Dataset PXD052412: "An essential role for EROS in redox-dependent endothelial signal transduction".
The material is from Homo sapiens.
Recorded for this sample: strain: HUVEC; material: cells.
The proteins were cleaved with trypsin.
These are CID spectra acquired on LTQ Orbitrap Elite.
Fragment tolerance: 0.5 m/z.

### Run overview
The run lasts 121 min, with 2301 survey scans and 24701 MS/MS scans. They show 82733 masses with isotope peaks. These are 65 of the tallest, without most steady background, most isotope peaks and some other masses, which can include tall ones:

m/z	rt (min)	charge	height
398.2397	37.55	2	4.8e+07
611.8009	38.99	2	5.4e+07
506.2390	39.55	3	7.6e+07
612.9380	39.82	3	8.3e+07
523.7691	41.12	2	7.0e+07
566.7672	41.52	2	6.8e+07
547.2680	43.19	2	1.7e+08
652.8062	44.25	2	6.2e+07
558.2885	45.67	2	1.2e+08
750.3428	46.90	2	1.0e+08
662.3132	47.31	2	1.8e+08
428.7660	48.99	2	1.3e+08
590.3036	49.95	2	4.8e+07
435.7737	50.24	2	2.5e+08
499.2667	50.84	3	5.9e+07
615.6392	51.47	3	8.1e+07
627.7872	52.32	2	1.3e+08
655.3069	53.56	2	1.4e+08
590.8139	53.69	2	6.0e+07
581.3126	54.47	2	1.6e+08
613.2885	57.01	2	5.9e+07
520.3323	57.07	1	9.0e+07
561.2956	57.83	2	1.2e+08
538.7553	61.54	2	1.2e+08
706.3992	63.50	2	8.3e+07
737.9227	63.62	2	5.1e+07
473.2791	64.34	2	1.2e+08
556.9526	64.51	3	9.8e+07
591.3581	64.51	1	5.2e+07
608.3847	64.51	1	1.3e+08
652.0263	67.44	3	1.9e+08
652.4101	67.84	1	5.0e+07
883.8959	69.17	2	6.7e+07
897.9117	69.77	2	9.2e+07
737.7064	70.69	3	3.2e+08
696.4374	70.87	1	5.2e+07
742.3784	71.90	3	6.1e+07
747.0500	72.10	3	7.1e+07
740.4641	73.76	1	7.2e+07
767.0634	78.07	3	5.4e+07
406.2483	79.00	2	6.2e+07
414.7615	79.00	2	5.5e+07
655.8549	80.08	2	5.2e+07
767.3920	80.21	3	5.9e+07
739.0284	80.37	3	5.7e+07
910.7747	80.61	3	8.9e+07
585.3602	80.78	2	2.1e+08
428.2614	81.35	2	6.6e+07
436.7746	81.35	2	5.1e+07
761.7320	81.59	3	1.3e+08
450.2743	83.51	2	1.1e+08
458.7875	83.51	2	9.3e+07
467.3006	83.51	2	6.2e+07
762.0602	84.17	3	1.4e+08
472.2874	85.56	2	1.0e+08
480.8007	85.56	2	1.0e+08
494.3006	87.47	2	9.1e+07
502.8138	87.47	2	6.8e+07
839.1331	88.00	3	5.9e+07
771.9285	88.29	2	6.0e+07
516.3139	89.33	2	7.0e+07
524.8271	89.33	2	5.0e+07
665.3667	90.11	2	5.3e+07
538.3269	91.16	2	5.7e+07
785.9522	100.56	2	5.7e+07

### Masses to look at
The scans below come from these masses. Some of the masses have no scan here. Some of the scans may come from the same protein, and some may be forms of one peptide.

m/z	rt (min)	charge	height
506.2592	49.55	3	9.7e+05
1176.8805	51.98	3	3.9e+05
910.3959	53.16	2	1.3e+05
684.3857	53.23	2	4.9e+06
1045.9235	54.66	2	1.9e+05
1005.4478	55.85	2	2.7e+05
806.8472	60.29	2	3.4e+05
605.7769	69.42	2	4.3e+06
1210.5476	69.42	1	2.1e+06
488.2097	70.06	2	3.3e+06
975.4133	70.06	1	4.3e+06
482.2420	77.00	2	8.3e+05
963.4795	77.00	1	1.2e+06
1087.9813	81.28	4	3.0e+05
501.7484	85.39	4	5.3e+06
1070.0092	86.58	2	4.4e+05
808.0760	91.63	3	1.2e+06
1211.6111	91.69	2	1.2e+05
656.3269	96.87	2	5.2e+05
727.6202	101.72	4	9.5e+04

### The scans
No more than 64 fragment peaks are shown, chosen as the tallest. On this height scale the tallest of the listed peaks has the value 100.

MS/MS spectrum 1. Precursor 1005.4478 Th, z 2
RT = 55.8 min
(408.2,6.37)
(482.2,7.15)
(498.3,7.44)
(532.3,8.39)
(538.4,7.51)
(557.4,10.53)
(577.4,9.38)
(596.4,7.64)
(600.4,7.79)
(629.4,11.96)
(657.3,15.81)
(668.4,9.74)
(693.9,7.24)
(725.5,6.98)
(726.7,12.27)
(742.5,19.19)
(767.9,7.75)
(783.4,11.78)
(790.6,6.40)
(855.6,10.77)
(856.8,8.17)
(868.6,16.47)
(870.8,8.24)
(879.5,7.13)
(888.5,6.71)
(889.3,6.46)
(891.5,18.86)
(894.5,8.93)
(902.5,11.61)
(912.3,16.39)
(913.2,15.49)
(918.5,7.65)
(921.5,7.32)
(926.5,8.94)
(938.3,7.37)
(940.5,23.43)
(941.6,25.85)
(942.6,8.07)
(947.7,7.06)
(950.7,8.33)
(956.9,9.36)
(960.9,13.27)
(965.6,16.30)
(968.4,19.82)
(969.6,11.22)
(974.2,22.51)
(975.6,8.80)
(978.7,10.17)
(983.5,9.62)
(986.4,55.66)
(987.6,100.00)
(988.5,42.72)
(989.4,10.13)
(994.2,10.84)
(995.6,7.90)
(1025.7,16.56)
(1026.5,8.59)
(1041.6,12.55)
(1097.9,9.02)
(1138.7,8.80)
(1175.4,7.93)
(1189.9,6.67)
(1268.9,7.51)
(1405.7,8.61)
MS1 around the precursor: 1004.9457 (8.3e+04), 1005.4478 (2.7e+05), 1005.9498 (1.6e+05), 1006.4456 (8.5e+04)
Best candidate: no confident match

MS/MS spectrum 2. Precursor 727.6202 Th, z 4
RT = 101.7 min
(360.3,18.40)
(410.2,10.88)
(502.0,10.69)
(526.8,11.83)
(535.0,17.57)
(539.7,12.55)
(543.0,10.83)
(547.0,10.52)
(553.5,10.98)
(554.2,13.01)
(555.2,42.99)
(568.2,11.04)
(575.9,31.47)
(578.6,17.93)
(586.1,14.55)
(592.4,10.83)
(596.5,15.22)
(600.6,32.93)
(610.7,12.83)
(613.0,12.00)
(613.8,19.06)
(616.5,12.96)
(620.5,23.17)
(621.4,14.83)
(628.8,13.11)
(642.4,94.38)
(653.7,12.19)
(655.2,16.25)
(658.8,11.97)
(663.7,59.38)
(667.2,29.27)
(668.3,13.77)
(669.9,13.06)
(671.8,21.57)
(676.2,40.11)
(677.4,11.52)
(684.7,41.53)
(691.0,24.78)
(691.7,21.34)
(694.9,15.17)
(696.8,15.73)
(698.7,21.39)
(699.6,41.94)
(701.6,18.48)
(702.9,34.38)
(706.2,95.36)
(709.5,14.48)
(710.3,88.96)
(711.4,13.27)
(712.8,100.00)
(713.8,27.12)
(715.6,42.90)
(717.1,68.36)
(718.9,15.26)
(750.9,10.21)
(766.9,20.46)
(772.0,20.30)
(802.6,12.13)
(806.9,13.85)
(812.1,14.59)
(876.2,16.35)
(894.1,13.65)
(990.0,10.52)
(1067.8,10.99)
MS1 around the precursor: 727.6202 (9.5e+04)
Best candidate: [+42.0106]-DIVITQDELSKPVTSGESVSISCRSSK, highly likely, 90%
Explained peaks:
(360.3,18.40) <?>
(410.2,10.88) <?>
(502.0,10.69) <?>
(526.8,11.83) <?>
(535.0,17.57) <?>
(539.7,12.55) <?>
(543.0,10.83) <?>
(547.0,10.52) <?>
(553.5,10.98) <?>
(554.2,13.01) <?>
(555.2,42.99) <?>
(568.2,11.04) <?>
(575.9,31.47) <?>
(578.6,17.93) <?>
(586.1,14.55) <?>
(592.4,10.83) <?>
(596.5,15.22) <?>
(600.6,32.93) <?>
(610.7,12.83) <?>
(613.0,12.00) <?>
(613.8,19.06) <?>
(616.5,12.96) <?>
(620.5,23.17) <y(12)++>
(621.4,14.83) <?>
(628.8,13.11) <?>
(642.4,94.38) <?>
(653.7,12.19) <?>
(655.2,16.25) <?>
(658.8,11.97) <?>
(663.7,59.38) <y(13)++>
(667.2,29.27) <y(6)>
(668.3,13.77) <y(6) isotope>
(669.9,13.06) <?>
(671.8,21.57) <?>
(676.2,40.11) <?>
(677.4,11.52) <?>
(684.7,41.53) <?>
(691.0,24.78) <?>
(691.7,21.34) <?>
(694.9,15.17) <?>
(696.8,15.73) <?>
(698.7,21.39) <?>
(699.6,41.94) <?>
(701.6,18.48) <?>
(702.9,34.38) <?>
(706.2,95.36) <?>
(709.5,14.48) <?>
(710.3,88.96) <?>
(711.4,13.27) <?>
(712.8,100.00) <?>
(713.8,27.12) <?>
(715.6,42.90) <?>
(717.1,68.36) <?>
(718.9,15.26) <?>
(750.9,10.21) <?>
(766.9,20.46) <?>
(772.0,20.30) <?>
(802.6,12.13) <?>
(806.9,13.85) <?>
(812.1,14.59) <?>
(876.2,16.35) <?>
(894.1,13.65) <?>
(990.0,10.52) <?>
(1067.8,10.99) <?>

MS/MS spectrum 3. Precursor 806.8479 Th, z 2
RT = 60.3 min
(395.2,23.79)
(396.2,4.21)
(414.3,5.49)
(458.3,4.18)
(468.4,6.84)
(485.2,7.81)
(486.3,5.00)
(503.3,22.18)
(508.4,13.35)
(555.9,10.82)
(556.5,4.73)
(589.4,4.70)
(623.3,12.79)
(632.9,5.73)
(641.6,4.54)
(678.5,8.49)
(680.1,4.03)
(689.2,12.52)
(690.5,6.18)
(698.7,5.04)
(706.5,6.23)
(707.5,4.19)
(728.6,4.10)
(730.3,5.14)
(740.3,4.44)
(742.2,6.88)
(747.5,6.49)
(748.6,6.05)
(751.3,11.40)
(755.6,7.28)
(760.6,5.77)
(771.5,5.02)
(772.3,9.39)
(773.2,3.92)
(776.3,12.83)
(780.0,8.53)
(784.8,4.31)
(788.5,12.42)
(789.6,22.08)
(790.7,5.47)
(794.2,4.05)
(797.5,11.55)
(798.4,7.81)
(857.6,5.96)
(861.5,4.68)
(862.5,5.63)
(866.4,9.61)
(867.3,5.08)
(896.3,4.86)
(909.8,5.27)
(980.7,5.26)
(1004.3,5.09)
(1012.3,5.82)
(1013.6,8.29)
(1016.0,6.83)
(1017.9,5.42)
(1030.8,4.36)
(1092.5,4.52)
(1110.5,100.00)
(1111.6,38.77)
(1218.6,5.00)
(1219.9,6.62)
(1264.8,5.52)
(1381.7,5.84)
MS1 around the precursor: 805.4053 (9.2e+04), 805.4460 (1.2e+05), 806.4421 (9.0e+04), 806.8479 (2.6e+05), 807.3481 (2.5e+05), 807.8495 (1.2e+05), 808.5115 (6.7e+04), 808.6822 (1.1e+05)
Best candidate: DTDGNPFDQDIYGR, almost certain, 99%
Source protein: Serpin H1 (SERPINH1, P50454)
Explained peaks:
(395.2,23.79) <y(3)>
(396.2,4.21) <y(3) isotope>
(414.3,5.49) <?>
(458.3,4.18) <?>
(468.4,6.84) <?>
(485.2,7.81) <b(5)-H2O>
(486.3,5.00) <?>
(503.3,22.18) <b(5)>
(508.4,13.35) <y(4)>
(555.9,10.82) <y(9)++>
(556.5,4.73) <?>
(589.4,4.70) <?>
(623.3,12.79) <y(5)>
(632.9,5.73) <?>
(641.6,4.54) <?>
(678.5,8.49) <?>
(680.1,4.03) <?>
(689.2,12.52) <?>
(690.5,6.18) <?>
(698.7,5.04) <?>
(706.5,6.23) <?>
(707.5,4.19) <?>
(728.6,4.10) <?>
(730.3,5.14) <b(7)-NH3>
(740.3,4.44) <?>
(742.2,6.88) <?>
(747.5,6.49) <?>
(748.6,6.05) <?>
(751.3,11.40) <y(6)>
(755.6,7.28) <?>
(760.6,5.77) <?>
(771.5,5.02) <?>
(772.3,9.39) <?>
(773.2,3.92) <?>
(776.3,12.83) <?>
(780.0,8.53) <?>
(784.8,4.31) <?>
(788.5,12.42) <?>
(789.6,22.08) <?>
(790.7,5.47) <?>
(794.2,4.05) <?>
(797.5,11.55) <?>
(798.4,7.81) <?>
(857.6,5.96) <?>
(861.5,4.68) <?>
(862.5,5.63) <?>
(866.4,9.61) <y(7)>
(867.3,5.08) <y(7) isotope>
(896.3,4.86) <?>
(909.8,5.27) <?>
(980.7,5.26) <?>
(1004.3,5.09) <?>
(1012.3,5.82) <?>
(1013.6,8.29) <y(8)>
(1016.0,6.83) <?>
(1017.9,5.42) <?>
(1030.8,4.36) <?>
(1092.5,4.52) <y(9)-H2O>
(1110.5,100.00) <y(9)>
(1111.6,38.77) <y(9) isotope>
(1218.6,5.00) <b(11)>
(1219.9,6.62) <?>
(1264.8,5.52) <?>
(1381.7,5.84) <?>

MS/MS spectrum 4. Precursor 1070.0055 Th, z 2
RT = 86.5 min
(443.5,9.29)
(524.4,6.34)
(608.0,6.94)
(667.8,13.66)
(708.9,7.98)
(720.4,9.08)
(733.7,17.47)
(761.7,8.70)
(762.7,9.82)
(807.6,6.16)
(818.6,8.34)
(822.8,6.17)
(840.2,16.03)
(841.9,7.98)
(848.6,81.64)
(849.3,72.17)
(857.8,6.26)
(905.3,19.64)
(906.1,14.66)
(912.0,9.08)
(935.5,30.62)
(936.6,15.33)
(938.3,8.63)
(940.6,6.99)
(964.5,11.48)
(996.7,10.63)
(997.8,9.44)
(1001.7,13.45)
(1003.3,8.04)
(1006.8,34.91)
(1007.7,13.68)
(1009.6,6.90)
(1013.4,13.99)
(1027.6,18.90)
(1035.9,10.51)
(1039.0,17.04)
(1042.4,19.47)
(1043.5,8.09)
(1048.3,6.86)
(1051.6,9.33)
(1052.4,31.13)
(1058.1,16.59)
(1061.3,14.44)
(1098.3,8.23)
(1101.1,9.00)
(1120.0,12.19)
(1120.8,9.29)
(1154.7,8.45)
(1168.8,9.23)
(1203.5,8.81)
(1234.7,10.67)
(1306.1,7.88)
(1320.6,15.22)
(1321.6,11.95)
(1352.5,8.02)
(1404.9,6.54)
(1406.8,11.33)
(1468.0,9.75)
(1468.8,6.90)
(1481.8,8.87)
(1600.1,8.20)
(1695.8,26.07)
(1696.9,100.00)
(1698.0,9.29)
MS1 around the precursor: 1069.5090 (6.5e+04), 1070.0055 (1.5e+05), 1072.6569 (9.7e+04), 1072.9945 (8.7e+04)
Best candidate: SEIIPMFSNLASDEQDSVR with an M+1 precursor, less likely, 30%; alternatively SEIIPMFSNLASDEQ(+0.98)DSVR, less likely, 25%; alternatively SEIIPMFSN(+0.98)LASDEQDSVR, less likely, 15%
Source protein: Serine/threonine-protein phosphatase 2A 65 kDa regulatory subunit A alpha isoform (PPP2R1A, P30153), if the peptide is right
Explained peaks (best match):
(443.5,9.29) <b(4)>
(524.4,6.34) <?>
(608.0,6.94) <?>
(667.8,13.66) <?>
(708.9,7.98) <?>
(720.4,9.08) <?>
(733.7,17.47) <y(6)>
(761.7,8.70) <?>
(762.7,9.82) <?>
(807.6,6.16) <?>
(818.6,8.34) <b(7)>
(822.8,6.17) <?>
(840.2,16.03) <?>
(841.9,7.98) <?>
(848.6,81.64) <y(7) or y(15)++>
(849.3,72.17) <?>
(857.8,6.26) <?>
(905.3,19.64) <y(16)++ or b(8)>
(906.1,14.66) <?>
(912.0,9.08) <?>
(935.5,30.62) <y(8)>
(936.6,15.33) <y(8) isotope>
(938.3,8.63) <?>
(940.6,6.99) <?>
(964.5,11.48) <?>
(996.7,10.63) <?>
(997.8,9.44) <?>
(1001.7,13.45) <b(9)-H2O>
(1003.3,8.04) <?>
(1006.8,34.91) <y(9)>
(1007.7,13.68) <y(9) isotope>
(1009.6,6.90) <?>
(1013.4,13.99) <?>
(1027.6,18.90) <?>
(1035.9,10.51) <?>
(1039.0,17.04) <?>
(1042.4,19.47) <?>
(1043.5,8.09) <?>
(1048.3,6.86) <?>
(1051.6,9.33) <?>
(1052.4,31.13) <?>
(1058.1,16.59) <?>
(1061.3,14.44) <?>
(1098.3,8.23) <?>
(1101.1,9.00) <?>
(1120.0,12.19) <?>
(1120.8,9.29) <?>
(1154.7,8.45) <?>
(1168.8,9.23) <?>
(1203.5,8.81) <?>
(1234.7,10.67) <?>
(1306.1,7.88) <?>
(1320.6,15.22) <y(12)>
(1321.6,11.95) <y(12) isotope>
(1352.5,8.02) <?>
(1404.9,6.54) <?>
(1406.8,11.33) <?>
(1468.0,9.75) <y(13)>
(1468.8,6.90) <y(13) isotope>
(1481.8,8.87) <?>
(1600.1,8.20) <?>
(1695.8,26.07) <y(15)>
(1696.9,100.00) <?>
(1698.0,9.29) <?>

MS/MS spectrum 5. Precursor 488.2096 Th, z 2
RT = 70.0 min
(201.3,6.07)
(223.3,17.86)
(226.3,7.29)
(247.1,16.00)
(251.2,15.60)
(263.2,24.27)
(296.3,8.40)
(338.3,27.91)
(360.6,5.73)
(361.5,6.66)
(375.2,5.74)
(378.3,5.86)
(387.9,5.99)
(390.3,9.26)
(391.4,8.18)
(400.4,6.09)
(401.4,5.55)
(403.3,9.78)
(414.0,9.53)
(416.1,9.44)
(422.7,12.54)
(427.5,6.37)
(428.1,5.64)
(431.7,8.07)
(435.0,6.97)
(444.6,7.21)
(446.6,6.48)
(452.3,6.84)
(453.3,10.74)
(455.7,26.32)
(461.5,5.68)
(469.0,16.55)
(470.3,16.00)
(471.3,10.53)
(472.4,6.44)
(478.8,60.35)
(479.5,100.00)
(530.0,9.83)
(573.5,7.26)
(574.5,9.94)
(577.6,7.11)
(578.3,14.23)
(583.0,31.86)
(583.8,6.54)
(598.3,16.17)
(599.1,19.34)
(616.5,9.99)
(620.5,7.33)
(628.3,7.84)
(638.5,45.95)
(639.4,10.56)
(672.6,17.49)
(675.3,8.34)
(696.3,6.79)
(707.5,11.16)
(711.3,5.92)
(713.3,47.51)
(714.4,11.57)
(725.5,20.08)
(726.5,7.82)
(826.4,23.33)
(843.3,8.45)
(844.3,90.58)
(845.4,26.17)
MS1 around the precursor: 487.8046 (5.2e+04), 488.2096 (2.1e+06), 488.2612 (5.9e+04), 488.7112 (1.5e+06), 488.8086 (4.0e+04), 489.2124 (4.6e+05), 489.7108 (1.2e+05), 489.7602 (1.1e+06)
Best candidate: SYSPYDML, almost certain, 99%
Source protein: Annexin A2 (ANXA2, P07355) (or a close relative)
Explained peaks:
(201.3,6.07) <?>
(223.3,17.86) <a(2)>
(226.3,7.29) <?>
(247.1,16.00) <?>
(251.2,15.60) <b(2)>
(263.2,24.27) <y(2)>
(296.3,8.40) <?>
(338.3,27.91) <b(3)>
(360.6,5.73) <?>
(361.5,6.66) <?>
(375.2,5.74) <?>
(378.3,5.86) <y(3)>
(387.9,5.99) <?>
(390.3,9.26) <?>
(391.4,8.18) <?>
(400.4,6.09) <?>
(401.4,5.55) <?>
(403.3,9.78) <?>
(414.0,9.53) <?>
(416.1,9.44) <?>
(422.7,12.54) <?>
(427.5,6.37) <?>
(428.1,5.64) <?>
(431.7,8.07) <?>
(435.0,6.97) <?>
(444.6,7.21) <?>
(446.6,6.48) <?>
(452.3,6.84) <?>
(453.3,10.74) <?>
(455.7,26.32) <?>
(461.5,5.68) <?>
(469.0,16.55) <?>
(470.3,16.00) <?>
(471.3,10.53) <?>
(472.4,6.44) <?>
(478.8,60.35) <?>
(479.5,100.00) <precursor-H2O++>
(530.0,9.83) <?>
(573.5,7.26) <?>
(574.5,9.94) <?>
(577.6,7.11) <?>
(578.3,14.23) <?>
(583.0,31.86) <?>
(583.8,6.54) <?>
(598.3,16.17) <b(5)>
(599.1,19.34) <?>
(616.5,9.99) <?>
(620.5,7.33) <y(5)-H2O>
(628.3,7.84) <?>
(638.5,45.95) <y(5)>
(639.4,10.56) <y(5) isotope>
(672.6,17.49) <?>
(675.3,8.34) <?>
(696.3,6.79) <?>
(707.5,11.16) <?>
(711.3,5.92) <?>
(713.3,47.51) <b(6)>
(714.4,11.57) <b(6) isotope>
(725.5,20.08) <y(6)>
(726.5,7.82) <y(6) isotope>
(826.4,23.33) <b(7)-H2O>
(843.3,8.45) <?>
(844.3,90.58) <b(7)>
(845.4,26.17) <b(7) isotope>

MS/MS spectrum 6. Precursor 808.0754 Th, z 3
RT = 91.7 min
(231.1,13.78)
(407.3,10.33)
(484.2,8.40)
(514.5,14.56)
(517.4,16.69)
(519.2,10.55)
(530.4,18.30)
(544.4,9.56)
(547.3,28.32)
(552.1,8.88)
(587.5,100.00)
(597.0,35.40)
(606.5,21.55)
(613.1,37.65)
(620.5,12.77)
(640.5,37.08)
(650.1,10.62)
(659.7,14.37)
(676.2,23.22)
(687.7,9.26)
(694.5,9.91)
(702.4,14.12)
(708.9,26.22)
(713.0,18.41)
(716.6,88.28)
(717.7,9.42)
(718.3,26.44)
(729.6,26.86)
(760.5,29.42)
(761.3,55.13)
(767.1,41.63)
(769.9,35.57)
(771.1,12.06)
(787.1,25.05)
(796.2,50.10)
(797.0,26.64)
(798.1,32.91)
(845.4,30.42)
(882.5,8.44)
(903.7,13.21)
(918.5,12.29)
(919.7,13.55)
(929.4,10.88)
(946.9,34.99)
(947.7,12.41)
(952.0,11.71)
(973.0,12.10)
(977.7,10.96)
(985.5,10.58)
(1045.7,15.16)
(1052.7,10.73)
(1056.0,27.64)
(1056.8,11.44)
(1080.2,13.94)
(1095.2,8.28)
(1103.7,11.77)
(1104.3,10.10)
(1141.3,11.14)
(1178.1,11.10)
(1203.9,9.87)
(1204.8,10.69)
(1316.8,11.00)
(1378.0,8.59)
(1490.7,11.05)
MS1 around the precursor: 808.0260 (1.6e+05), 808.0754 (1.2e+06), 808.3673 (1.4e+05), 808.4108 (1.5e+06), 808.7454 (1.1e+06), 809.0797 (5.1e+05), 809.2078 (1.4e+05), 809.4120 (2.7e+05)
Best candidate: FVVEAIGDDVGTLGFSVEGPSQAK, highly likely, 90%
Source protein: Filamin-A (FLNA, P21333)
Explained peaks:
(231.1,13.78) <?>
(407.3,10.33) <?>
(484.2,8.40) <?>
(514.5,14.56) <?>
(517.4,16.69) <?>
(519.2,10.55) <?>
(530.4,18.30) <y(5)>
(544.4,9.56) <?>
(547.3,28.32) <?>
(552.1,8.88) <?>
(587.5,100.00) <y(6)>
(597.0,35.40) <?>
(606.5,21.55) <?>
(613.1,37.65) <?>
(620.5,12.77) <?>
(640.5,37.08) <?>
(650.1,10.62) <b(13)-H2O++>
(659.7,14.37) <b(6)>
(676.2,23.22) <?>
(687.7,9.26) <b(14)++>
(694.5,9.91) <?>
(702.4,14.12) <?>
(708.9,26.22) <?>
(713.0,18.41) <?>
(716.6,88.28) <y(7) or b(7)>
(717.7,9.42) <?>
(718.3,26.44) <?>
(729.6,26.86) <?>
(760.5,29.42) <?>
(761.3,55.13) <b(15)++>
(767.1,41.63) <?>
(769.9,35.57) <?>
(771.1,12.06) <?>
(787.1,25.05) <?>
(796.2,50.10) <?>
(797.0,26.64) <?>
(798.1,32.91) <?>
(845.4,30.42) <b(17)-H2O++ or y(17)-H2O++>
(882.5,8.44) <y(18)++>
(903.7,13.21) <?>
(918.5,12.29) <?>
(919.7,13.55) <?>
(929.4,10.88) <?>
(946.9,34.99) <b(19)++>
(947.7,12.41) <?>
(952.0,11.71) <?>
(973.0,12.10) <?>
(977.7,10.96) <?>
(985.5,10.58) <?>
(1045.7,15.16) <b(10)>
(1052.7,10.73) <?>
(1056.0,27.64) <?>
(1056.8,11.44) <?>
(1080.2,13.94) <?>
(1095.2,8.28) <?>
(1103.7,11.77) <?>
(1104.3,10.10) <?>
(1141.3,11.14) <?>
(1178.1,11.10) <?>
(1203.9,9.87) <b(12)>
(1204.8,10.69) <?>
(1316.8,11.00) <b(13)>
(1378.0,8.59) <y(14)>
(1490.7,11.05) <?>

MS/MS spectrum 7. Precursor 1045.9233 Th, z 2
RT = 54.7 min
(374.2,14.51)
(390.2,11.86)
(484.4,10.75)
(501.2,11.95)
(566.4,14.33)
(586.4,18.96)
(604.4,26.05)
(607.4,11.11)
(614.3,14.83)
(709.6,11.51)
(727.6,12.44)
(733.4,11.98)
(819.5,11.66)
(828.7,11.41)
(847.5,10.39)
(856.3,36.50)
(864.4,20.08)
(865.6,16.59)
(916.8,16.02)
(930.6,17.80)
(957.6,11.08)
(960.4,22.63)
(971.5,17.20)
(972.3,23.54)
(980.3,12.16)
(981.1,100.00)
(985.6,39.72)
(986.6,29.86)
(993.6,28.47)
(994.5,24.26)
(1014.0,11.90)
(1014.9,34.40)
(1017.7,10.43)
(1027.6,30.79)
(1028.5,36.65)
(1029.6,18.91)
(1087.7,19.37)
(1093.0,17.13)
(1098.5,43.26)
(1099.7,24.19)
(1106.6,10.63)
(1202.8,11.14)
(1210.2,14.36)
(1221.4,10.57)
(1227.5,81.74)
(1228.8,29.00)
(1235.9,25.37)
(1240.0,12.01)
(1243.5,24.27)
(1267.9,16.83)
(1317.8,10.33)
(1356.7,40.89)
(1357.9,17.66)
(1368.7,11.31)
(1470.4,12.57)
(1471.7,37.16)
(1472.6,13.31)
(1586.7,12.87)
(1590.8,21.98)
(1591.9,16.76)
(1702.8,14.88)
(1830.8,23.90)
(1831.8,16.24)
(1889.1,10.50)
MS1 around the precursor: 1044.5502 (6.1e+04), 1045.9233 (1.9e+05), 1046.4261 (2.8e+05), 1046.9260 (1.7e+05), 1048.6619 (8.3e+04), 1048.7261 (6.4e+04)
Best candidate: GDAEKPEEELEEDDDEEL, almost certain, 99%
Source protein: Mitochondrial import receptor subunit TOM22 homolog (TOMM22, Q9NS69)
Explained peaks:
(374.2,14.51) <?>
(390.2,11.86) <y(3)>
(484.4,10.75) <?>
(501.2,11.95) <b(5)>
(566.4,14.33) <?>
(586.4,18.96) <?>
(604.4,26.05) <?>
(607.4,11.11) <?>
(614.3,14.83) <?>
(709.6,11.51) <?>
(727.6,12.44) <b(7)>
(733.4,11.98) <?>
(819.5,11.66) <?>
(828.7,11.41) <?>
(847.5,10.39) <?>
(856.3,36.50) <b(8)>
(864.4,20.08) <y(7)>
(865.6,16.59) <?>
(916.8,16.02) <?>
(930.6,17.80) <?>
(957.6,11.08) <a(9)>
(960.4,22.63) <?>
(971.5,17.20) <?>
(972.3,23.54) <?>
(980.3,12.16) <?>
(981.1,100.00) <?>
(985.6,39.72) <b(9)>
(986.6,29.86) <b(9) isotope>
(993.6,28.47) <y(8)>
(994.5,24.26) <?>
(1014.0,11.90) <?>
(1014.9,34.40) <?>
(1017.7,10.43) <y(17)++>
(1027.6,30.79) <?>
(1028.5,36.65) <?>
(1029.6,18.91) <?>
(1087.7,19.37) <?>
(1093.0,17.13) <?>
(1098.5,43.26) <b(10)>
(1099.7,24.19) <b(10) isotope>
(1106.6,10.63) <y(9)>
(1202.8,11.14) <?>
(1210.2,14.36) <?>
(1221.4,10.57) <?>
(1227.5,81.74) <b(11)>
(1228.8,29.00) <?>
(1235.9,25.37) <?>
(1240.0,12.01) <?>
(1243.5,24.27) <?>
(1267.9,16.83) <?>
(1317.8,10.33) <?>
(1356.7,40.89) <b(12)>
(1357.9,17.66) <b(12) isotope>
(1368.7,11.31) <?>
(1470.4,12.57) <?>
(1471.7,37.16) <b(13)>
(1472.6,13.31) <b(13) isotope>
(1586.7,12.87) <b(14)>
(1590.8,21.98) <y(13)>
(1591.9,16.76) <y(13) isotope>
(1702.8,14.88) <?>
(1830.8,23.90) <b(16)>
(1831.8,16.24) <b(16) isotope>
(1889.1,10.50) <?>

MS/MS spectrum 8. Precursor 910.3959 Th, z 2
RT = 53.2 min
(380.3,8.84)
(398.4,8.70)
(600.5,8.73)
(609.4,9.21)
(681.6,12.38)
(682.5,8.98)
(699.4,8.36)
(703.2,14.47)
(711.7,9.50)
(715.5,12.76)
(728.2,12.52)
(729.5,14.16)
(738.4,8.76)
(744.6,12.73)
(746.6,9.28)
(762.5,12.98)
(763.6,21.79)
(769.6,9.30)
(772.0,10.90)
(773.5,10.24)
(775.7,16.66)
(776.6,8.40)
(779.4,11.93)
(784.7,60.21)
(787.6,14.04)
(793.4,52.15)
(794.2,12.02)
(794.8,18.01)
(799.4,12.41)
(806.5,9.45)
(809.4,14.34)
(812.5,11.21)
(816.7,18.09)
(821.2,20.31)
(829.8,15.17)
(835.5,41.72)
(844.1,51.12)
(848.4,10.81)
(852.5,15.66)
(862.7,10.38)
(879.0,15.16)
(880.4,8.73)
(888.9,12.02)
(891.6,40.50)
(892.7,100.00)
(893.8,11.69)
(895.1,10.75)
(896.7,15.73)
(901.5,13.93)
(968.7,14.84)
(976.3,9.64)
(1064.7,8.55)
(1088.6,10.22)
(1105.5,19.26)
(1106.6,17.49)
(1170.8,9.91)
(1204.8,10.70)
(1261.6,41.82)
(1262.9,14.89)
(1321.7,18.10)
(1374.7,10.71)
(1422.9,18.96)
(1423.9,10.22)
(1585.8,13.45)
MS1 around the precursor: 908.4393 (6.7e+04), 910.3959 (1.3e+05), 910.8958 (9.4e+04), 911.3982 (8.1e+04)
Best candidate: GMQELGVHPDQETYTD, almost certain, 99%
Source protein: Leucine-rich PPR motif-containing protein, mitochondrial (LRPPRC, P42704)
Explained peaks:
(380.3,8.84) <?>
(398.4,8.70) <y(3)>
(600.5,8.73) <?>
(609.4,9.21) <?>
(681.6,12.38) <?>
(682.5,8.98) <?>
(699.4,8.36) <?>
(703.2,14.47) <?>
(711.7,9.50) <?>
(715.5,12.76) <b(7)>
(728.2,12.52) <?>
(729.5,14.16) <?>
(738.4,8.76) <?>
(744.6,12.73) <?>
(746.6,9.28) <?>
(762.5,12.98) <?>
(763.6,21.79) <?>
(769.6,9.30) <?>
(772.0,10.90) <?>
(773.5,10.24) <?>
(775.7,16.66) <?>
(776.6,8.40) <?>
(779.4,11.93) <?>
(784.7,60.21) <?>
(787.6,14.04) <?>
(793.4,52.15) <b(14)++>
(794.2,12.02) <?>
(794.8,18.01) <?>
(799.4,12.41) <?>
(806.5,9.45) <?>
(809.4,14.34) <?>
(812.5,11.21) <?>
(816.7,18.09) <y(14)++>
(821.2,20.31) <?>
(829.8,15.17) <?>
(835.5,41.72) <b(8)-NH3>
(844.1,51.12) <b(15)++>
(848.4,10.81) <?>
(852.5,15.66) <b(8)>
(862.7,10.38) <?>
(879.0,15.16) <?>
(880.4,8.73) <?>
(888.9,12.02) <?>
(891.6,40.50) <?>
(892.7,100.00) <?>
(893.8,11.69) <?>
(895.1,10.75) <?>
(896.7,15.73) <?>
(901.5,13.93) <precursor-H2O++>
(968.7,14.84) <?>
(976.3,9.64) <?>
(1064.7,8.55) <b(10)>
(1088.6,10.22) <?>
(1105.5,19.26) <y(9)>
(1106.6,17.49) <?>
(1170.8,9.91) <?>
(1204.8,10.70) <?>
(1261.6,41.82) <y(11)>
(1262.9,14.89) <?>
(1321.7,18.10) <b(12)>
(1374.7,10.71) <y(12)>
(1422.9,18.96) <?>
(1423.9,10.22) <?>
(1585.8,13.45) <b(14)>

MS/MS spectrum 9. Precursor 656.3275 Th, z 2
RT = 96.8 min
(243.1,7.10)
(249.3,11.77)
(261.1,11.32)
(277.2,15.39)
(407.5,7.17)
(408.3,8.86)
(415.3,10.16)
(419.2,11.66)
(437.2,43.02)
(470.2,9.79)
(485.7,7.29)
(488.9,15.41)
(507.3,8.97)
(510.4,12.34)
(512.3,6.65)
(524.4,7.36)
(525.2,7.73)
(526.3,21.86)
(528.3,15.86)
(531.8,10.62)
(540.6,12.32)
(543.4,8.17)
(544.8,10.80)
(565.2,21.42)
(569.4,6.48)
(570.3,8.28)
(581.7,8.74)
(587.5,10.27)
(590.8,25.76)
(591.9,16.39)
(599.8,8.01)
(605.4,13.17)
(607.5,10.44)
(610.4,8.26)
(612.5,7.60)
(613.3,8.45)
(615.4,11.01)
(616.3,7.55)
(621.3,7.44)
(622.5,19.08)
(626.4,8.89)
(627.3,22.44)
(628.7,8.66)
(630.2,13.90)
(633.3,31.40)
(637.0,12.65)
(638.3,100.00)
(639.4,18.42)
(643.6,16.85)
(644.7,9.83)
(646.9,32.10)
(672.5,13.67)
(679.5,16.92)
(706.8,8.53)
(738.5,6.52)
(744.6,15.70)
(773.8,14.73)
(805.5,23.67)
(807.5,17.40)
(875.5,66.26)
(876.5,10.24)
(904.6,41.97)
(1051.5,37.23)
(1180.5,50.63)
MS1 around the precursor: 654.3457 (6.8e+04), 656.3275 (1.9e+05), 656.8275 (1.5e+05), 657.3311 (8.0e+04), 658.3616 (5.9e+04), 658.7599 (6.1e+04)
Best candidate: TSFTPVGDVFEL, almost certain, 99%
Source protein: Dolichyl-diphosphooligosaccharide--protein glycosyltransferase subunit 2 (RPN2, P04844)
Explained peaks:
(243.1,7.10) <y(2)-H2O>
(249.3,11.77) <?>
(261.1,11.32) <y(2)>
(277.2,15.39) <?>
(407.5,7.17) <?>
(408.3,8.86) <y(3)>
(415.3,10.16) <?>
(419.2,11.66) <b(4)-H2O>
(437.2,43.02) <b(4)>
(470.2,9.79) <?>
(485.7,7.29) <?>
(488.9,15.41) <?>
(507.3,8.97) <y(4)>
(510.4,12.34) <?>
(512.3,6.65) <?>
(524.4,7.36) <?>
(525.2,7.73) <?>
(526.3,21.86) <?>
(528.3,15.86) <?>
(531.8,10.62) <?>
(540.6,12.32) <?>
(543.4,8.17) <?>
(544.8,10.80) <?>
(565.2,21.42) <?>
(569.4,6.48) <?>
(570.3,8.28) <?>
(581.7,8.74) <?>
(587.5,10.27) <?>
(590.8,25.76) <?>
(591.9,16.39) <?>
(599.8,8.01) <?>
(605.4,13.17) <?>
(607.5,10.44) <?>
(610.4,8.26) <?>
(612.5,7.60) <?>
(613.3,8.45) <?>
(615.4,11.01) <b(6)-H2O>
(616.3,7.55) <?>
(621.3,7.44) <?>
(622.5,19.08) <y(5)>
(626.4,8.89) <?>
(627.3,22.44) <?>
(628.7,8.66) <?>
(630.2,13.90) <?>
(633.3,31.40) <b(6)>
(637.0,12.65) <?>
(638.3,100.00) <?>
(639.4,18.42) <?>
(643.6,16.85) <?>
(644.7,9.83) <?>
(646.9,32.10) <precursor-H2O++>
(672.5,13.67) <?>
(679.5,16.92) <y(6)>
(706.8,8.53) <?>
(738.5,6.52) <?>
(744.6,15.70) <?>
(773.8,14.73) <?>
(805.5,23.67) <b(8)>
(807.5,17.40) <?>
(875.5,66.26) <y(8)>
(876.5,10.24) <y(8) isotope>
(904.6,41.97) <b(9)>
(1051.5,37.23) <b(10)>
(1180.5,50.63) <b(11)>

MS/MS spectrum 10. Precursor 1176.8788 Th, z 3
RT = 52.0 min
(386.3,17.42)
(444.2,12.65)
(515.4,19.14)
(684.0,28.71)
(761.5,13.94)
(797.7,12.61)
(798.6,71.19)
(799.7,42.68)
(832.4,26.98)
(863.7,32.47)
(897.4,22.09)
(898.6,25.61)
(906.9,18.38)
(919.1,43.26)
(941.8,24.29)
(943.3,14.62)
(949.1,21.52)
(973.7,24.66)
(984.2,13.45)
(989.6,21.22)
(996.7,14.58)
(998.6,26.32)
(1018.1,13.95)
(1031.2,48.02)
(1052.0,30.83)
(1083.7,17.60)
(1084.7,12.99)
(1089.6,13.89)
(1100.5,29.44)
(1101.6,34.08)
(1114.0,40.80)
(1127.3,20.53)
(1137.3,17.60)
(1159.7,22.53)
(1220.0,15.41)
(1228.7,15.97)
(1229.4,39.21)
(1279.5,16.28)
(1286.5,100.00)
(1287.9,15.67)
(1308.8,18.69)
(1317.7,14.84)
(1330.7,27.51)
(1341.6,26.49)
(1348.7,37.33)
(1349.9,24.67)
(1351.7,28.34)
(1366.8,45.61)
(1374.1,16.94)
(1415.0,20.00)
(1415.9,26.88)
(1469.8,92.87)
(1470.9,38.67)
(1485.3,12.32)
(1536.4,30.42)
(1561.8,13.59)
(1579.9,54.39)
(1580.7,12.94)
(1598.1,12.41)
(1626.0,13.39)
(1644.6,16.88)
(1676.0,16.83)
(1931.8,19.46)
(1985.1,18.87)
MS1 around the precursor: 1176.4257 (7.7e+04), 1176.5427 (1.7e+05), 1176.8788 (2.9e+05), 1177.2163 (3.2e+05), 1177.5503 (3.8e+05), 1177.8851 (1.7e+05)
Best candidate: SEN(+0.98)ENQEQIEESKEQQEPSSGGSVVPTVQEPK, less likely, 25%; alternatively SENEN(+0.98)QEQIEESKEQQEPSSGGSVVPTVQEPK, less likely, 25%; alternatively SENENQEQIEESKEQ(+0.98)QEPSSGGSVVPTVQEPK, less likely, 10%; alternatively SENENQ(+0.98)EQIEESKEQQEPSSGGSVVPTVQEPK, less likely, 5%
Source protein: Protein disulfide-isomerase TMX3 (TMX3, Q96JJ7), if the peptide is right
Explained peaks (best match):
(386.3,17.42) <?>
(444.2,12.65) <b(4)-NH3>
(515.4,19.14) <?>
(684.0,28.71) <?>
(761.5,13.94) <?>
(797.7,12.61) <?>
(798.6,71.19) <y(7)>
(799.7,42.68) <y(7) isotope>
(832.4,26.98) <b(7)>
(863.7,32.47) <y(17)++>
(897.4,22.09) <y(8)>
(898.6,25.61) <?>
(906.9,18.38) <?>
(919.1,43.26) <?>
(941.8,24.29) <?>
(943.3,14.62) <b(8)-NH3>
(949.1,21.52) <?>
(973.7,24.66) <?>
(984.2,13.45) <?>
(989.6,21.22) <?>
(996.7,14.58) <y(9)>
(998.6,26.32) <?>
(1018.1,13.95) <?>
(1031.2,48.02) <b(17)++>
(1052.0,30.83) <?>
(1083.7,17.60) <y(10)>
(1084.7,12.99) <y(10) isotope>
(1089.6,13.89) <?>
(1100.5,29.44) <?>
(1101.6,34.08) <?>
(1114.0,40.80) <b(19)-H2O++>
(1127.3,20.53) <?>
(1137.3,17.60) <?>
(1159.7,22.53) <?>
(1220.0,15.41) <?>
(1228.7,15.97) <y(23)++>
(1229.4,39.21) <?>
(1279.5,16.28) <?>
(1286.5,100.00) <?>
(1287.9,15.67) <?>
(1308.8,18.69) <?>
(1317.7,14.84) <?>
(1330.7,27.51) <?>
(1341.6,26.49) <?>
(1348.7,37.33) <?>
(1349.9,24.67) <?>
(1351.7,28.34) <?>
(1366.8,45.61) <?>
(1374.1,16.94) <?>
(1415.0,20.00) <b(26)++>
(1415.9,26.88) <?>
(1469.8,92.87) <?>
(1470.9,38.67) <?>
(1485.3,12.32) <?>
(1536.4,30.42) <?>
(1561.8,13.59) <?>
(1579.9,54.39) <?>
(1580.7,12.94) <?>
(1598.1,12.41) <?>
(1626.0,13.39) <?>
(1644.6,16.88) <?>
(1676.0,16.83) <?>
(1931.8,19.46) <b(16)>
(1985.1,18.87) <?>

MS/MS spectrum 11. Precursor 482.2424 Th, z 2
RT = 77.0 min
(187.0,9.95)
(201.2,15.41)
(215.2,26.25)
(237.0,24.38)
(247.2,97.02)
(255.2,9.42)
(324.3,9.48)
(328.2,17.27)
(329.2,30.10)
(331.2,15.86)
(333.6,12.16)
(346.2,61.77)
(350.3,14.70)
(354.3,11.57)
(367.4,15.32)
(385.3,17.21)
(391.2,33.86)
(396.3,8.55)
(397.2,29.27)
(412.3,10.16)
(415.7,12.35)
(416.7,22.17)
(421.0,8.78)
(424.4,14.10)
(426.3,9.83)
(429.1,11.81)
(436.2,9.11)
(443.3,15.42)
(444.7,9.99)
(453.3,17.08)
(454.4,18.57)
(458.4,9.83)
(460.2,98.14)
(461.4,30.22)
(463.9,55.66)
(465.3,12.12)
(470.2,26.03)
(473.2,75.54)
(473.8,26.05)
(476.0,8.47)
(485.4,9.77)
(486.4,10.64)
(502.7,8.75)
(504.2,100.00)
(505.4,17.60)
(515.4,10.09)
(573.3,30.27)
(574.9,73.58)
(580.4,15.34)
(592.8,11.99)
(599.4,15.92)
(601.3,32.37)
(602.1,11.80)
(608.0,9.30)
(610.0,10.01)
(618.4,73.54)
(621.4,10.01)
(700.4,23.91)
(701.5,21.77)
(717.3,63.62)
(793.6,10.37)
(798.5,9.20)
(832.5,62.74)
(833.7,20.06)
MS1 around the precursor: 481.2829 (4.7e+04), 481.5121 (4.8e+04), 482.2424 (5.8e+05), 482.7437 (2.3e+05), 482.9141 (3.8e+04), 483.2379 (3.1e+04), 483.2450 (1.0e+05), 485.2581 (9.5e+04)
Best candidate: FDGALNVDL, almost certain, 99%
Source protein: Tubulin alpha-1B chain (TUBA1B, P68363) (or a close relative)
Explained peaks:
(187.0,9.95) <?>
(201.2,15.41) <?>
(215.2,26.25) <?>
(237.0,24.38) <?>
(247.2,97.02) <y(2)>
(255.2,9.42) <?>
(324.3,9.48) <?>
(328.2,17.27) <?>
(329.2,30.10) <?>
(331.2,15.86) <?>
(333.6,12.16) <?>
(346.2,61.77) <y(3)>
(350.3,14.70) <?>
(354.3,11.57) <?>
(367.4,15.32) <?>
(385.3,17.21) <?>
(391.2,33.86) <b(4)>
(396.3,8.55) <?>
(397.2,29.27) <?>
(412.3,10.16) <?>
(415.7,12.35) <?>
(416.7,22.17) <?>
(421.0,8.78) <?>
(424.4,14.10) <?>
(426.3,9.83) <?>
(429.1,11.81) <?>
(436.2,9.11) <?>
(443.3,15.42) <?>
(444.7,9.99) <?>
(453.3,17.08) <?>
(454.4,18.57) <?>
(458.4,9.83) <?>
(460.2,98.14) <y(4)>
(461.4,30.22) <y(4) isotope>
(463.9,55.66) <?>
(465.3,12.12) <?>
(470.2,26.03) <?>
(473.2,75.54) <precursor-H2O++>
(473.8,26.05) <?>
(476.0,8.47) <?>
(485.4,9.77) <?>
(486.4,10.64) <?>
(502.7,8.75) <?>
(504.2,100.00) <b(5)>
(505.4,17.60) <?>
(515.4,10.09) <?>
(573.3,30.27) <y(5)>
(574.9,73.58) <?>
(580.4,15.34) <?>
(592.8,11.99) <?>
(599.4,15.92) <?>
(601.3,32.37) <?>
(602.1,11.80) <?>
(608.0,9.30) <?>
(610.0,10.01) <?>
(618.4,73.54) <b(6)>
(621.4,10.01) <?>
(700.4,23.91) <b(7)-NH3>
(701.5,21.77) <?>
(717.3,63.62) <b(7)>
(793.6,10.37) <?>
(798.5,9.20) <?>
(832.5,62.74) <b(8)>
(833.7,20.06) <?>

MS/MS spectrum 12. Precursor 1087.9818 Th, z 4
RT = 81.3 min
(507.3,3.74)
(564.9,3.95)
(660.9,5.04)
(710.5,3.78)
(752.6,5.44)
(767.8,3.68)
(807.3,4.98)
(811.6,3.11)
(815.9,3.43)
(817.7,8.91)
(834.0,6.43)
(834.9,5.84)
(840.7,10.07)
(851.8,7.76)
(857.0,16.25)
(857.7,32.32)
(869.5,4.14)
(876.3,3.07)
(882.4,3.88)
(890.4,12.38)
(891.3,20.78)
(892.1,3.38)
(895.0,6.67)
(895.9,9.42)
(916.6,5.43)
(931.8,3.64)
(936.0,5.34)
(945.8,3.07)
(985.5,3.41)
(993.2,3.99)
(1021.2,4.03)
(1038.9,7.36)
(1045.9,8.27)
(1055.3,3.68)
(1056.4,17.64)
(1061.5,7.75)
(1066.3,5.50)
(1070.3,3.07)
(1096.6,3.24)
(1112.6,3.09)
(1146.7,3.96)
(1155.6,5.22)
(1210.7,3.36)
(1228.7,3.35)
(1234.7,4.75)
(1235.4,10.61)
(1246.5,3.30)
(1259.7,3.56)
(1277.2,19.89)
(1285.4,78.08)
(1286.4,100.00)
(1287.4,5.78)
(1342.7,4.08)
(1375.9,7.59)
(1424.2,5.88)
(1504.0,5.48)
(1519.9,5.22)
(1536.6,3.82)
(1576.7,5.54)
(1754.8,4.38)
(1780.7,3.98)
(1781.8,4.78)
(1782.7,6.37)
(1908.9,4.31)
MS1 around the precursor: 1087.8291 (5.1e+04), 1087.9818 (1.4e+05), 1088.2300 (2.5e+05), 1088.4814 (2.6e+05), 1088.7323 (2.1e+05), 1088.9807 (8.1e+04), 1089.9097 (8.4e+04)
Best candidate: M[+15.9949]SCMDNKDGSCSVEYIPYEAGTYSLNVTYGGHQVPGSPFK with an M+1 precursor, less likely, 30%; alternatively M[+15.9949]SCMDNKDGSCSVEYIPYEAGTYSLN[+0.9840]VTYGGHQVPGSPFK, less likely, 10%; alternatively MSCM[+15.9949]DNKDGSCSVEYIPYEAGTYSLNVTYGGHQ[+0.9840]VPGSPFK, less likely, 10%; alternatively M[+15.9949]SCMDNKDGSCSVEYIPYEAGTYSLNVTYGGHQ[+0.9840]VPGSPFK, less likely, 10%
Source protein: Filamin-A (FLNA, P21333), if the peptide is right
Explained peaks (best match):
(507.3,3.74) <?>
(564.9,3.95) <?>
(660.9,5.04) <?>
(710.5,3.78) <?>
(752.6,5.44) <?>
(767.8,3.68) <?>
(807.3,4.98) <?>
(811.6,3.11) <?>
(815.9,3.43) <?>
(817.7,8.91) <?>
(834.0,6.43) <b(15)++>
(834.9,5.84) <?>
(840.7,10.07) <?>
(851.8,7.76) <?>
(857.0,16.25) <?>
(857.7,32.32) <?>
(869.5,4.14) <?>
(876.3,3.07) <?>
(882.4,3.88) <?>
(890.4,12.38) <b(16)++>
(891.3,20.78) <?>
(892.1,3.38) <?>
(895.0,6.67) <?>
(895.9,9.42) <?>
(916.6,5.43) <?>
(931.8,3.64) <?>
(936.0,5.34) <?>
(945.8,3.07) <?>
(985.5,3.41) <?>
(993.2,3.99) <?>
(1021.2,4.03) <?>
(1038.9,7.36) <?>
(1045.9,8.27) <y(20)-H2O++>
(1055.3,3.68) <y(20)++>
(1056.4,17.64) <?>
(1061.5,7.75) <?>
(1066.3,5.50) <?>
(1070.3,3.07) <?>
(1096.6,3.24) <?>
(1112.6,3.09) <?>
(1146.7,3.96) <?>
(1155.6,5.22) <?>
(1210.7,3.36) <?>
(1228.7,3.35) <?>
(1234.7,4.75) <?>
(1235.4,10.61) <?>
(1246.5,3.30) <?>
(1259.7,3.56) <?>
(1277.2,19.89) <?>
(1285.4,78.08) <y(24)++>
(1286.4,100.00) <?>
(1287.4,5.78) <?>
(1342.7,4.08) <?>
(1375.9,7.59) <?>
(1424.2,5.88) <?>
(1504.0,5.48) <?>
(1519.9,5.22) <?>
(1536.6,3.82) <?>
(1576.7,5.54) <?>
(1754.8,4.38) <?>
(1780.7,3.98) <?>
(1781.8,4.78) <?>
(1782.7,6.37) <?>
(1908.9,4.31) <?>

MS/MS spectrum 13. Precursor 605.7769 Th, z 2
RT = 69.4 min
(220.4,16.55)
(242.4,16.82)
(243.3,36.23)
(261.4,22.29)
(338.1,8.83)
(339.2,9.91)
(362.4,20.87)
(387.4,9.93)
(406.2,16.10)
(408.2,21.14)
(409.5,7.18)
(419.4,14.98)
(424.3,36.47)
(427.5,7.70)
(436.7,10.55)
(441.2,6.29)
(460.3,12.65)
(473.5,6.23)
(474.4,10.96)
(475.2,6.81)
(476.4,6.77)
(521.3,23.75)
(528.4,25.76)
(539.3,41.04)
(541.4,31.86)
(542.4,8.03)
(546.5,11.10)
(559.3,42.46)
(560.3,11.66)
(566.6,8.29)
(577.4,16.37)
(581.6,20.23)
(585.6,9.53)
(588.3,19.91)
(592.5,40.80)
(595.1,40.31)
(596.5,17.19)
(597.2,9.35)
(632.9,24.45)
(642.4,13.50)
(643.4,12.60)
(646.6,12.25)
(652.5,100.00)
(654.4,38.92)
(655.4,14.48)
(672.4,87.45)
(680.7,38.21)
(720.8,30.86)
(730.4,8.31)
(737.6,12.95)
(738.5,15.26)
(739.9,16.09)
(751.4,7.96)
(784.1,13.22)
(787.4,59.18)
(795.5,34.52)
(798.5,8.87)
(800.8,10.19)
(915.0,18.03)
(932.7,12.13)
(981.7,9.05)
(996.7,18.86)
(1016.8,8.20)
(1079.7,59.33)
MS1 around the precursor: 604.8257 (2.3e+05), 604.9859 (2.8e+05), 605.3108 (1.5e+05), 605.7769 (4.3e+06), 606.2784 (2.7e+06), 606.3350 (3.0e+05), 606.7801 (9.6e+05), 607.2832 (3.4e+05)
Best candidate: AEDGSVIDYEL, almost certain, 99%
Source protein: Annexin A2 (ANXA2, P07355) (or a close relative)
Explained peaks:
(220.4,16.55) <?>
(242.4,16.82) <?>
(243.3,36.23) <?>
(261.4,22.29) <y(2)>
(338.1,8.83) <?>
(339.2,9.91) <?>
(362.4,20.87) <?>
(387.4,9.93) <?>
(406.2,16.10) <?>
(408.2,21.14) <?>
(409.5,7.18) <?>
(419.4,14.98) <?>
(424.3,36.47) <y(3)>
(427.5,7.70) <?>
(436.7,10.55) <?>
(441.2,6.29) <?>
(460.3,12.65) <b(5)>
(473.5,6.23) <?>
(474.4,10.96) <?>
(475.2,6.81) <?>
(476.4,6.77) <?>
(521.3,23.75) <y(4)-H2O>
(528.4,25.76) <?>
(539.3,41.04) <y(4)>
(541.4,31.86) <b(6)-H2O>
(542.4,8.03) <b(6)-H2O isotope>
(546.5,11.10) <?>
(559.3,42.46) <b(6)>
(560.3,11.66) <b(6) isotope>
(566.6,8.29) <?>
(577.4,16.37) <?>
(581.6,20.23) <?>
(585.6,9.53) <?>
(588.3,19.91) <?>
(592.5,40.80) <?>
(595.1,40.31) <?>
(596.5,17.19) <?>
(597.2,9.35) <precursor-H2O++>
(632.9,24.45) <?>
(642.4,13.50) <?>
(643.4,12.60) <?>
(646.6,12.25) <?>
(652.5,100.00) <y(5)>
(654.4,38.92) <b(7)-H2O>
(655.4,14.48) <b(7)-H2O isotope>
(672.4,87.45) <b(7)>
(680.7,38.21) <?>
(720.8,30.86) <?>
(730.4,8.31) <?>
(737.6,12.95) <?>
(738.5,15.26) <?>
(739.9,16.09) <?>
(751.4,7.96) <y(6)>
(784.1,13.22) <?>
(787.4,59.18) <b(8)>
(795.5,34.52) <?>
(798.5,8.87) <?>
(800.8,10.19) <?>
(915.0,18.03) <?>
(932.7,12.13) <?>
(981.7,9.05) <?>
(996.7,18.86) <?>
(1016.8,8.20) <?>
(1079.7,59.33) <b(10)>

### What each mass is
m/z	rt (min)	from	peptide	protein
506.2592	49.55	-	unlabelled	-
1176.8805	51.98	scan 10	SEN(+0.98)ENQEQIEESKEQQEPSSGGSVVPTVQEPK (only a guess)	TMX3, if the peptide is right
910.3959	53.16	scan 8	GMQELGVHPDQETYTD	LRPPRC
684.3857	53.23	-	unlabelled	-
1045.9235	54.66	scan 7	GDAEKPEEELEEDDDEEL	TOMM22
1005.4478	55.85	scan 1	unlabelled	-
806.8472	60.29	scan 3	DTDGNPFDQDIYGR	SERPINH1
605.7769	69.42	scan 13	AEDGSVIDYEL	ANXA2 (or a close relative)
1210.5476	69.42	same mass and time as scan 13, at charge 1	AEDGSVIDYEL	ANXA2 (or a close relative)
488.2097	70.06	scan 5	SYSPYDML	ANXA2 (or a close relative)
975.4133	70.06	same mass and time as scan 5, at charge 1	SYSPYDML	ANXA2 (or a close relative)
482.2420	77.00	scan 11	FDGALNVDL	TUBA1B (or a close relative)
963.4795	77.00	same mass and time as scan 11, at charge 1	FDGALNVDL	TUBA1B (or a close relative)
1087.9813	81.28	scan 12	M[+15.9949]SCMDNKDGSCSVEYIPYEAGTYSLNVTYGGHQVPGSPFK with an M+1 precursor (only a guess)	FLNA, if the peptide is right
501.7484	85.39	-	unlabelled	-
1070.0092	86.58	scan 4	SEIIPMFSNLASDEQDSVR with an M+1 precursor (only a guess)	PPP2R1A, if the peptide is right
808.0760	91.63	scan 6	FVVEAIGDDVGTLGFSVEGPSQAK	FLNA
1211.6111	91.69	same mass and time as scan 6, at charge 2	FVVEAIGDDVGTLGFSVEGPSQAK	FLNA
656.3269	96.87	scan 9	TSFTPVGDVFEL	RPN2
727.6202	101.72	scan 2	[+42.0106]-DIVITQDELSKPVTSGESVSISCRSSK	-

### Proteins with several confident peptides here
- Scans 5 and 13: 2 peptides of Annexin A2 (ANXA2, P07355). These scans cover residues 180-190 and 234-241 of its 339 residues. Each could also come from a close relative.